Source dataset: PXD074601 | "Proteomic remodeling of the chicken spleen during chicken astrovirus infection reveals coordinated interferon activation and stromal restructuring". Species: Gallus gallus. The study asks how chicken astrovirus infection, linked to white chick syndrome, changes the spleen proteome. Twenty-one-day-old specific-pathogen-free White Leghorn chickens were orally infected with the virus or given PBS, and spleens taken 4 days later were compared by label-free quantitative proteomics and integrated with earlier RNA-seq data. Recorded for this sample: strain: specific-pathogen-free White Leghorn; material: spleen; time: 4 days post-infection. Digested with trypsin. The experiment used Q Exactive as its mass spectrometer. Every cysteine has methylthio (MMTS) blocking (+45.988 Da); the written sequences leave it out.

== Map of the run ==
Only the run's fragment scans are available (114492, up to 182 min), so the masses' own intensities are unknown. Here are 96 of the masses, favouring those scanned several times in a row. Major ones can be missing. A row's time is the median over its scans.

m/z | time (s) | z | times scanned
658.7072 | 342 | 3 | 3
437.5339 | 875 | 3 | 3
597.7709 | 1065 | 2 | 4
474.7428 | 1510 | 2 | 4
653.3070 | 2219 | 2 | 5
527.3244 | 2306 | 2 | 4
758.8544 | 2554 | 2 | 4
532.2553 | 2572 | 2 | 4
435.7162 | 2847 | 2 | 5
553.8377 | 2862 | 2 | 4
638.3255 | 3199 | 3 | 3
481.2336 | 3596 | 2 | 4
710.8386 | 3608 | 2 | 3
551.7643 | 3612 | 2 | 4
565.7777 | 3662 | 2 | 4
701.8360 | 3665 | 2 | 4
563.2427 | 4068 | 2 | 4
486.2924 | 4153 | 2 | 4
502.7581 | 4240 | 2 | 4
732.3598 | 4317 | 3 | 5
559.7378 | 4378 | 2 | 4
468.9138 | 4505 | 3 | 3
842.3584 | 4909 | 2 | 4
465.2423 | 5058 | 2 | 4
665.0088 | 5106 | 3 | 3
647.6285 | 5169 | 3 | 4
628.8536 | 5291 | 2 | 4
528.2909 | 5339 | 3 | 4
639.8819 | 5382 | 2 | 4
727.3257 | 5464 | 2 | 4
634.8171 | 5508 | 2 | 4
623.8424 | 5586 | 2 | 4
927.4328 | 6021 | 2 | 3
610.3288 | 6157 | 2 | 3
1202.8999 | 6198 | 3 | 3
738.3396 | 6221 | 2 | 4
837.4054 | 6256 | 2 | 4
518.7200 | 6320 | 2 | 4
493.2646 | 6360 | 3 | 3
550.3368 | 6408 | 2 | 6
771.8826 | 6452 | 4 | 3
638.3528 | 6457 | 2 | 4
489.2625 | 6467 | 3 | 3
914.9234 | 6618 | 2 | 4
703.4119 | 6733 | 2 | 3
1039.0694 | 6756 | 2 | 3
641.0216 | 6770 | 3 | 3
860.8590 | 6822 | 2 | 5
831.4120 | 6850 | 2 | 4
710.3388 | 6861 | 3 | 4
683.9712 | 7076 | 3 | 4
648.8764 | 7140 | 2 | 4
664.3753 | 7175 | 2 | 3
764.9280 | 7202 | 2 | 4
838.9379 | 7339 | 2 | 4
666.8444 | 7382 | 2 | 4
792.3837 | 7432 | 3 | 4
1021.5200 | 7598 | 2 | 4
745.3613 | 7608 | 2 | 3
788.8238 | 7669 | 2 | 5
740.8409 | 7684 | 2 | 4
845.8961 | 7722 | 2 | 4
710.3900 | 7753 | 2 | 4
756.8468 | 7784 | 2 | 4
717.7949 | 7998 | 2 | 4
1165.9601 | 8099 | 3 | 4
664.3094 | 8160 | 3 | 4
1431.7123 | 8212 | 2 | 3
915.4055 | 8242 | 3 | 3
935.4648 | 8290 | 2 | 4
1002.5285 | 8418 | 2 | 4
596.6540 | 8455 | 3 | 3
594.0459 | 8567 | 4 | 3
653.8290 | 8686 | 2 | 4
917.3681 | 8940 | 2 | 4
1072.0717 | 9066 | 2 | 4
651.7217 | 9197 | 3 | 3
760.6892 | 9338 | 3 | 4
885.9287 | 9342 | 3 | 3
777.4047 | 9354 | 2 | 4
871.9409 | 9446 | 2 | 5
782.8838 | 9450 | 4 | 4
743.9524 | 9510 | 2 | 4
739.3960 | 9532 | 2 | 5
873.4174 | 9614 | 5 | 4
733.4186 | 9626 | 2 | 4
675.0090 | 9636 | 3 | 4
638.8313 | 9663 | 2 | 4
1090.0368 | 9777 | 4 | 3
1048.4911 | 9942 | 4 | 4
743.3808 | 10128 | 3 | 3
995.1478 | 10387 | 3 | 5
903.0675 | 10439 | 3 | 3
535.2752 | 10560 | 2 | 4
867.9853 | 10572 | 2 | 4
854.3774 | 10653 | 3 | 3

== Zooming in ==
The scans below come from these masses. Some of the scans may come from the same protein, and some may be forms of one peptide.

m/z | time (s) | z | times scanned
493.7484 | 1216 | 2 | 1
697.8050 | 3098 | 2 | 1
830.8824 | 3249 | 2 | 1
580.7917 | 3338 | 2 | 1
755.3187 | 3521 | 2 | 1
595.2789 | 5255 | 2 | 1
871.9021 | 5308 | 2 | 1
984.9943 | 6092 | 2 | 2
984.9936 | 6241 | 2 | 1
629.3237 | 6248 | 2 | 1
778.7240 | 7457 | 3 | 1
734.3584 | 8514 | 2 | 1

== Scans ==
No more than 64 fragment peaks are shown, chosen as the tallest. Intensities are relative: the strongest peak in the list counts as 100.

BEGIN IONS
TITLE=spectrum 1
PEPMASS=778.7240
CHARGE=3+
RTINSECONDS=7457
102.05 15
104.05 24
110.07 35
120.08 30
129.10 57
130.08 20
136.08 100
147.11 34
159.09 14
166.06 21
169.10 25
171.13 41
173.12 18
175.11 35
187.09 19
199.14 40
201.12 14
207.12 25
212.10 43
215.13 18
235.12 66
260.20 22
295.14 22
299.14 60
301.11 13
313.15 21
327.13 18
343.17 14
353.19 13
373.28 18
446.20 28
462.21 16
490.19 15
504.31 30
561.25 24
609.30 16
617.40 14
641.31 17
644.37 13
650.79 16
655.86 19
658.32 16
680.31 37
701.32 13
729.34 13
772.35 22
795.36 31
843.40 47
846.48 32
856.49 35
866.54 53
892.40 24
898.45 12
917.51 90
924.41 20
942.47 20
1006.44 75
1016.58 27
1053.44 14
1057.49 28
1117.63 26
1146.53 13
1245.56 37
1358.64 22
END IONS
Fragment assignments: 147.11 -> y1 +K | 260.20 -> y2 +L | 373.28 -> y3 +L | 617.40 -> y5 +IM | 846.48 -> y7 +ND | 917.51 -> y8 +A | 1016.58 -> y9 +V | 1117.63 -> y10 +T | 327.13 -> b2 +YY | 561.25 -> b4 +PH | 729.34 -> b6 +PA | 892.40 -> b7 +Y | 1006.44 -> b8 +N | 655.86 -> y12-H2O 2+ | 650.79 -> b11-H2O 2+ | 299.14 -> a2 | 301.11 -> internal AND | 446.20 -> internal PAYN | 680.31 -> internal PHPAYN | 104.05 -> imm M | 110.07 -> imm H | 136.08 -> imm Y
Peptide: YYPHPAYNPNTVANDIMLLK (high)

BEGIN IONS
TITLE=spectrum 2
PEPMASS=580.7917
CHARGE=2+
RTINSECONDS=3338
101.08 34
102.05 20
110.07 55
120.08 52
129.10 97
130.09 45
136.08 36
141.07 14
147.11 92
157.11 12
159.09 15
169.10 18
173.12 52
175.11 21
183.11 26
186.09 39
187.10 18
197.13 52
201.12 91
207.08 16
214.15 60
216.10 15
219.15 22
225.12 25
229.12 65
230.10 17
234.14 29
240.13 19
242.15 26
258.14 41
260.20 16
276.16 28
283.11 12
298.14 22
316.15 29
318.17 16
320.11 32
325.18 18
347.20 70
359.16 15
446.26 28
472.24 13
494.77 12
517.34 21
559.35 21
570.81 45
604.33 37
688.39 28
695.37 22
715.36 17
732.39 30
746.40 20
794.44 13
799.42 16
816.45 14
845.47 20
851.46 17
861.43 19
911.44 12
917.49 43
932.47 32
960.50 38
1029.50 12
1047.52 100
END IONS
Fragment assignments: 147.11 -> y1 +K | 234.14 -> y2 +S | 517.34 -> y5 +GLL | 746.40 -> y7 +ND | 861.43 -> y8 +D | 932.47 -> y9 +A | 1047.52 -> y10 +D | 229.12 -> b2 +ID | 130.09 -> y1-NH3 | 1029.50 -> y10-H2O
Peptide: IDADNDGLLSK (high)
Another precursor seems to contribute: QLTQELVAEK (2+, m/z 579.82): 276.16 -> y2 | 446.26 -> y4 | 559.35 -> y5 | 688.39 -> y6 | 816.45 -> y7 | 917.49 -> y8

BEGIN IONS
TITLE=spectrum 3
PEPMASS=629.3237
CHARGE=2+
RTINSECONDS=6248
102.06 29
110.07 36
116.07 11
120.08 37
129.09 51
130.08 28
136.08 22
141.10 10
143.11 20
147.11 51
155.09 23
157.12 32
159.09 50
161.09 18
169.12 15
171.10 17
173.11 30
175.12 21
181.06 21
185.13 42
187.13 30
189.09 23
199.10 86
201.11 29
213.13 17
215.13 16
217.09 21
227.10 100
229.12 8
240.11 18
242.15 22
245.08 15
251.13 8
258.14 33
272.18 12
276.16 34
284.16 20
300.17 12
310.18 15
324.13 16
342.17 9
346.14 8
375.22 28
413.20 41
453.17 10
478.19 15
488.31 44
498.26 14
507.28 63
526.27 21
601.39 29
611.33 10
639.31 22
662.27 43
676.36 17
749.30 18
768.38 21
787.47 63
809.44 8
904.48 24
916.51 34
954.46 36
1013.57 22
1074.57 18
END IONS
Fragment assignments: 147.11 -> y1 +K | 276.16 -> y2 +E | 375.22 -> y3 +V | 488.31 -> y4 +L | 601.39 -> y5 +I | 787.47 -> y6 +W | 916.51 -> y7 +E | 1013.57 -> y8 +P | 507.28 -> y8 2+ | 245.08 -> b2 +ED | 102.06 -> a1 | 526.27 -> internal PEWI | 159.09 -> imm W
Peptide: EDPEWILVEK (high)

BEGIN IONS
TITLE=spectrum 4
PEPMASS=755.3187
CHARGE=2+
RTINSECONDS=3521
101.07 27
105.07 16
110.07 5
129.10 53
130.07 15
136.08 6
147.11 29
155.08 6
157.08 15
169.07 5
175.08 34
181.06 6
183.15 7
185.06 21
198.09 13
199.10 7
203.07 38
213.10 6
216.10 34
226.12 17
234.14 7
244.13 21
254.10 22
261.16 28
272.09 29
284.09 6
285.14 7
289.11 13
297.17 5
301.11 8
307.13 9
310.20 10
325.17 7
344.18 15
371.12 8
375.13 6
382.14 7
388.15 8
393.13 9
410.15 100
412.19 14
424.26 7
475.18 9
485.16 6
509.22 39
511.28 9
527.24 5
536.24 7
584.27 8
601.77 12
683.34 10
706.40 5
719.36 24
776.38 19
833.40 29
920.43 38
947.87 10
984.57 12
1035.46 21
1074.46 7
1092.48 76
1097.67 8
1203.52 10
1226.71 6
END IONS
Fragment assignments: 261.16 -> y2 +NK | 410.15 -> y3 +C | 509.22 -> y4 +V | 719.36 -> y6 +PL | 776.38 -> y7 +G | 833.40 -> y8 +G | 920.43 -> y9 +S | 1035.46 -> y10 +D | 1092.48 -> y11 +G | 203.07 -> b2 +DS | 475.18 -> b5 +SQG | 244.13 -> y2-NH3 | 393.13 -> y3-NH3 | 1203.52 -> y12-NH3 | 601.77 -> y12-H2O 2+ | 272.09 -> b3-H2O | 155.08 -> internal GP | 198.09 -> internal SQ-H2O | 216.10 -> internal SQ | 301.11 -> internal QGD
Peptide: DSSQGDSGGPLVCNK (high)

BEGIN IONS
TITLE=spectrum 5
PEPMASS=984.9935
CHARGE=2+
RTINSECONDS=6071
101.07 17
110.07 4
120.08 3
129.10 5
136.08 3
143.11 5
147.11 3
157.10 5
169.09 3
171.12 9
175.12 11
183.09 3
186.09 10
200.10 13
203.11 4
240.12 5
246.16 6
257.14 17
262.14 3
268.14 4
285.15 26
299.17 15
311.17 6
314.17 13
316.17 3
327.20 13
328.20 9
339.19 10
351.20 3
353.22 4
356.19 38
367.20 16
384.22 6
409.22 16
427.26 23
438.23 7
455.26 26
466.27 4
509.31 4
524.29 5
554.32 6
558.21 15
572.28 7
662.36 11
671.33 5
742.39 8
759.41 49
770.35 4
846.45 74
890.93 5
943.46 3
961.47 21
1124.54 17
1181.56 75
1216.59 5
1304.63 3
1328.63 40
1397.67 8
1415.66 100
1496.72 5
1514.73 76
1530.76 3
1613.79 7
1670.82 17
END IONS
Fragment assignments: 175.12 -> y1 +R | 246.16 -> y2 +A | 409.22 -> y3 +Y | 662.36 -> y6 +PGV | 759.41 -> y7 +P | 846.45 -> y8 +S | 961.47 -> y9 +D | 1124.54 -> y10 +Y | 1181.56 -> y11 +G | 1328.63 -> y12 +F | 1415.66 -> y13 +S | 1514.73 -> y14 +V | 1613.79 -> y15 +V | 1670.82 -> y16 +G | 299.17 -> b3 +VAQ | 356.19 -> b4 +G | 455.26 -> b5 +V | 742.39 -> y7-NH3 | 943.46 -> y9-H2O | 1496.72 -> y14-H2O | 890.93 -> y17-H2O 2+ | 438.23 -> b5-NH3 | 328.20 -> a4 | 427.26 -> a5 | 157.10 -> internal GV | 186.09 -> internal QG | 200.10 -> internal AQ | 351.20 -> internal PPGV | 384.22 -> internal QGVV | 101.07 -> imm Q | 120.08 -> imm F | 136.08 -> imm Y
Peptide: VAQGVVSFGYDSPPGVYAR (high)

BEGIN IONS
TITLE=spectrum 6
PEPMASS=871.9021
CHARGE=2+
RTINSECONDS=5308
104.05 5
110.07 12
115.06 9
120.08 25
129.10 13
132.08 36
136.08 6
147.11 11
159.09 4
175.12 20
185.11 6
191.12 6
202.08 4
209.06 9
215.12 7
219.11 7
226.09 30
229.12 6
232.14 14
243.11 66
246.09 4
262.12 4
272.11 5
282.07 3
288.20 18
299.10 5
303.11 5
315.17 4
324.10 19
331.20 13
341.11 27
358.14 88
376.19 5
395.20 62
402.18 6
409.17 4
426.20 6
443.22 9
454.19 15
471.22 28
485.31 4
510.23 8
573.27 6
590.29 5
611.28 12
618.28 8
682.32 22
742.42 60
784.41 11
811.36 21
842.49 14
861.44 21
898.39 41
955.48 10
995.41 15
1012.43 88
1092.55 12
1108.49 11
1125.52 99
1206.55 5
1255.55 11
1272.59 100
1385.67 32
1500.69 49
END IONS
Fragment assignments: 175.12 -> y1 +R | 232.14 -> y2 +G | 395.20 -> y3 +Y | 510.23 -> y4 +D | 611.28 -> y5 +T | 682.32 -> y6 +A | 811.36 -> y7 +E | 898.39 -> y8 +S | 1012.43 -> y9 +N | 1125.52 -> y10 +L | 1272.59 -> y11 +F | 1385.67 -> y12 +L | 1500.69 -> y13 +D | 243.11 -> b2 +NQ | 358.14 -> b3 +D | 471.22 -> b4 +L | 618.28 -> b5 +F | 995.41 -> y9-NH3 | 1108.49 -> y10-NH3 | 1255.55 -> y11-NH3 | 226.09 -> b2-NH3 | 341.11 -> b3-NH3 | 454.19 -> b4-NH3 | 443.22 -> a4 | 590.29 -> a5 | 229.12 -> internal DL | 315.17 -> internal LNS | 376.19 -> internal DLF | 120.08 -> imm F | 136.08 -> imm Y
Peptide: NQDLFLNSEATDYGR (high)

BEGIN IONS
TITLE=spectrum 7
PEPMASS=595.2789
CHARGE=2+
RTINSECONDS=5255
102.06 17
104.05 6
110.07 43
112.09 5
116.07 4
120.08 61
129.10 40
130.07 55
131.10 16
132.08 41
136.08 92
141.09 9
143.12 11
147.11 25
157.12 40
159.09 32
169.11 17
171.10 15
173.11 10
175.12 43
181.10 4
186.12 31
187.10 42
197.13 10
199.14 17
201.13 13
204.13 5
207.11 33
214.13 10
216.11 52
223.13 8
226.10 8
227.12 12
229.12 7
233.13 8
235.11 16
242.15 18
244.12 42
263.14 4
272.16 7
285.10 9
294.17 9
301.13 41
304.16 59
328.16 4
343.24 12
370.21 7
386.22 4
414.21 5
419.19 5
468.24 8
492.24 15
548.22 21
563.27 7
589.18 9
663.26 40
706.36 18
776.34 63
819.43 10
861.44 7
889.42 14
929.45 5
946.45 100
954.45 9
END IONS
Fragment assignments: 175.12 -> y1 +R | 304.16 -> y2 +E | 419.19 -> y3 +D | 548.22 -> y4 +E | 663.26 -> y5 +D | 776.34 -> y6 +I | 889.42 -> y7 +L | 946.45 -> y8 +G | 301.13 -> b3 +GWG | 414.21 -> b4 +L | 216.11 -> a2 | 386.22 -> a4 | 102.06 -> imm E | 112.09 -> imm R-NH3 | 159.09 -> imm W
Peptide: GWGLIDEDER (high)

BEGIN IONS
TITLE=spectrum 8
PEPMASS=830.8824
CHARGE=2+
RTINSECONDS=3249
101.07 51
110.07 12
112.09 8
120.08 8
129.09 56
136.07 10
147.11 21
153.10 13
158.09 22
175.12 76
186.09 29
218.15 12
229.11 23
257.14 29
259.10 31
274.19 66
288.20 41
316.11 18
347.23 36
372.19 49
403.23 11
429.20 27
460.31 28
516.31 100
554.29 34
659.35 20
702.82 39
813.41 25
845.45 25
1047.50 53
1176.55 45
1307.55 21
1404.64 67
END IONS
Fragment assignments: 175.12 -> y1 +R | 288.20 -> y2 +I | 403.23 -> y3 +D | 659.35 -> y5 +QQ | 845.45 -> y7 +SV | 1047.50 -> y9 +SD | 1176.55 -> y10 +E | 1404.64 -> y12 +PM | 702.82 -> y12 2+ | 158.09 -> y1-NH3 | 101.07 -> a2 | 186.09 -> internal GQ | 112.09 -> imm R-NH3
Peptide: AGQPMESDSVQQDIR (high)

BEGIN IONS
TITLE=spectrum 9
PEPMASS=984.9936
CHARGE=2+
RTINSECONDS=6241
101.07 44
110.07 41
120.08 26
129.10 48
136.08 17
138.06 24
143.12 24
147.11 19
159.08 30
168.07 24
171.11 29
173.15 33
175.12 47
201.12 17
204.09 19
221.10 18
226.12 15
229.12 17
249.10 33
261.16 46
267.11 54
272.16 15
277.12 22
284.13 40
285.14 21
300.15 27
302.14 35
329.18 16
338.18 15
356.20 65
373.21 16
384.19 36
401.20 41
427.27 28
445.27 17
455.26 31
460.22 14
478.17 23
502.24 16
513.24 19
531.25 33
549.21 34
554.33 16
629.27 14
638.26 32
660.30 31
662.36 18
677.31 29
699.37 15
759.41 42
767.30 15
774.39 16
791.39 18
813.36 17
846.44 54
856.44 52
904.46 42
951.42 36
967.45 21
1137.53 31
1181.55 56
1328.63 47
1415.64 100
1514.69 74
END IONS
The same precursor as scan 5, but 3 min later. Recurring here: scan 5's b4, b5, y1, y6, y7, y8, y11 and y12.
Fragment assignments: 175.12 -> y1 +R | 662.36 -> y6 | 759.41 -> y7 +P | 846.44 -> y8 +S | 1181.55 -> y11 +GYD | 1328.63 -> y12 +F | 171.11 -> b2 +VA | 356.20 -> b4 +QG | 455.26 -> b5 +V | 554.33 -> b6 +V | 338.18 -> b4-H2O | 143.12 -> a2 | 427.27 -> a5 | 101.07 -> imm Q | 120.08 -> imm F | 136.08 -> imm Y
Peptide: VAQGVVSFGYDSPPGVYAR (high)

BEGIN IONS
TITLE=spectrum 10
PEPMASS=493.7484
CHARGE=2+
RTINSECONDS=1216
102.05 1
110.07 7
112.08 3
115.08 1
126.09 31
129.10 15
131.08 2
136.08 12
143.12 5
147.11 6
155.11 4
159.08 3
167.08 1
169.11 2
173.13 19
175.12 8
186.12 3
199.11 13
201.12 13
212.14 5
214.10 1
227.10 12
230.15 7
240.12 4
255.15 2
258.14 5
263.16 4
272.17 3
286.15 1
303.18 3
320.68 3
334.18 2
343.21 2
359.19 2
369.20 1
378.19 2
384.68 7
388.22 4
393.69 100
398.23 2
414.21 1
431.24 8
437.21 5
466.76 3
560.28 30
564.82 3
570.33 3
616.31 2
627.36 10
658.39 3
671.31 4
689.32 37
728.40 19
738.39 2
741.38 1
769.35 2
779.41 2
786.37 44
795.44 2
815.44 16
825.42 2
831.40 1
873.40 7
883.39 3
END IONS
Fragment assignments: 175.12 -> y1 +R | 303.18 -> y2 +Q | 431.24 -> y3 +Q | 560.28 -> y4 +E | 689.32 -> y5 +E | 786.37 -> y6 +P | 393.69 -> y6 2+ | 873.40 -> y7 +S | 437.21 -> y7 2+ | 201.12 -> b2 +LS | 286.15 -> y2-NH3 | 414.21 -> y3-NH3 | 671.31 -> y5-H2O | 769.35 -> y6-NH3 | 384.68 -> y6-H2O 2+ | 173.13 -> a2 | 199.11 -> internal PE-CO | 227.10 -> internal PE
Peptide: LSPEEQQR (high)

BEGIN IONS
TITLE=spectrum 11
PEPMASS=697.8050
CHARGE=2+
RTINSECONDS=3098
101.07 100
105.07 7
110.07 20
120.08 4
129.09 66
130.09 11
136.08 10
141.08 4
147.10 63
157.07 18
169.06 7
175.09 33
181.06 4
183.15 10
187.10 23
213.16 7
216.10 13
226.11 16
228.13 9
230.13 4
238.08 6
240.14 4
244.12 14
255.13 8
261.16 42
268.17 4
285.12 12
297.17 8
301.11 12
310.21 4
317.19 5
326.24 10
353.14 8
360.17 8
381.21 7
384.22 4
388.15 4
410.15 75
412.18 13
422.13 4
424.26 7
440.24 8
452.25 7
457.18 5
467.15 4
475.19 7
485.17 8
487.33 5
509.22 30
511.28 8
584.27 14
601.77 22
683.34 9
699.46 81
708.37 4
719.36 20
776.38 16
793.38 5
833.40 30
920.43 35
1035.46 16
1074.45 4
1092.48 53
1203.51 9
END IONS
Compared with scan 4, this peptide measures about 115.03 Da lighter. Recurring here: that scan's y3, y4, y6, y7, y8, y9, y10 and y11.
Fragment assignments: 261.16 -> y2 +NK | 410.15 -> y3 +C | 509.22 -> y4 +V | 719.36 -> y6 +PL | 776.38 -> y7 +G | 833.40 -> y8 +G | 920.43 -> y9 +S | 1035.46 -> y10 +D | 1092.48 -> y11 +G | 130.09 -> y1-NH3 | 1203.51 -> y12-NH3 | 601.77 -> y12-H2O 2+ | 285.12 -> b3-H2O | 301.11 -> internal QGD | 310.21 -> internal PLV | 388.15 -> internal SQGD | 101.07 -> imm Q
Peptide: SSQGDSGGPLVCNK (high)

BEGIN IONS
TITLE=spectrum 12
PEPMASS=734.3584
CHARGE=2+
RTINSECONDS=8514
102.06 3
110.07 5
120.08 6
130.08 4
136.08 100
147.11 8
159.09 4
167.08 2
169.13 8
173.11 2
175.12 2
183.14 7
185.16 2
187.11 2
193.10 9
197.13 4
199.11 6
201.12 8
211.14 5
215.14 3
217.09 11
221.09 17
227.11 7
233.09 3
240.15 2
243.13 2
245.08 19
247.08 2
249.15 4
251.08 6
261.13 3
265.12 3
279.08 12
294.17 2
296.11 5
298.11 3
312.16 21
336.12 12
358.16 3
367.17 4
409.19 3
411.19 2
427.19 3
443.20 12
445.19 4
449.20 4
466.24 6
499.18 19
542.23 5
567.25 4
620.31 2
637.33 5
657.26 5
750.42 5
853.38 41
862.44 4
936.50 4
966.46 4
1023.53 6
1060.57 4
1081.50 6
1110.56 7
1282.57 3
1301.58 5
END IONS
Fragment assignments: 637.33 -> y5 | 750.42 -> y6 +I | 936.50 -> y7 +W | 1023.53 -> y8 +S | 1110.56 -> y9 +S | 358.16 -> b3 +DEL | 445.19 -> b4 +S | 620.31 -> y5-NH3 | 102.06 -> imm E | 120.08 -> imm F | 159.09 -> imm W
Peptide: DELSSWIQQSFK (fairly high)

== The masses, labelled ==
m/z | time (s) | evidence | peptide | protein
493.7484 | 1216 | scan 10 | LSPEEQQR | RCN2
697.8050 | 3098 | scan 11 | SSQGDSGGPLVCNK | CTSG
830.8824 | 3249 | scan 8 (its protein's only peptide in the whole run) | AGQPMESDSVQQDIR | TBC1D24 (rests on one peptide)
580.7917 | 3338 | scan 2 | IDADNDGLLSK | RCN2
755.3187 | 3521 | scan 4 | DSSQGDSGGPLVCNK | CTSG
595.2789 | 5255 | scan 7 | GWGLIDEDER | CTSG
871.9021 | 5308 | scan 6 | NQDLFLNSEATDYGR | RCN2
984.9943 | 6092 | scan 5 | VAQGVVSFGYDSPPGVYAR | CTSG
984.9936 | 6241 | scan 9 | VAQGVVSFGYDSPPGVYAR | CTSG
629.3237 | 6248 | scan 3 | EDPEWILVEK | RCN2
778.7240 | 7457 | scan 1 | YYPHPAYNPNTVANDIMLLK | CTSG
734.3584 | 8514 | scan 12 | DELSSWIQQSFK | RCN2

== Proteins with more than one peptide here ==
- Scans 1, 4, 5, 7, 9 and 11: 5 peptides of Cathepsin G (CTSG, A0A8V1A7C1). These scans cover residues 98-117, 150-159 and 198-231 of its 245 residues.
- Scans 2, 3, 6, 10 and 12: 5 peptides of Reticulocalbin-2 (RCN2, A0A8V0ZZ91). These scans cover residues 47-54, 63-85, 213-222 and 281-295 of its 307 residues.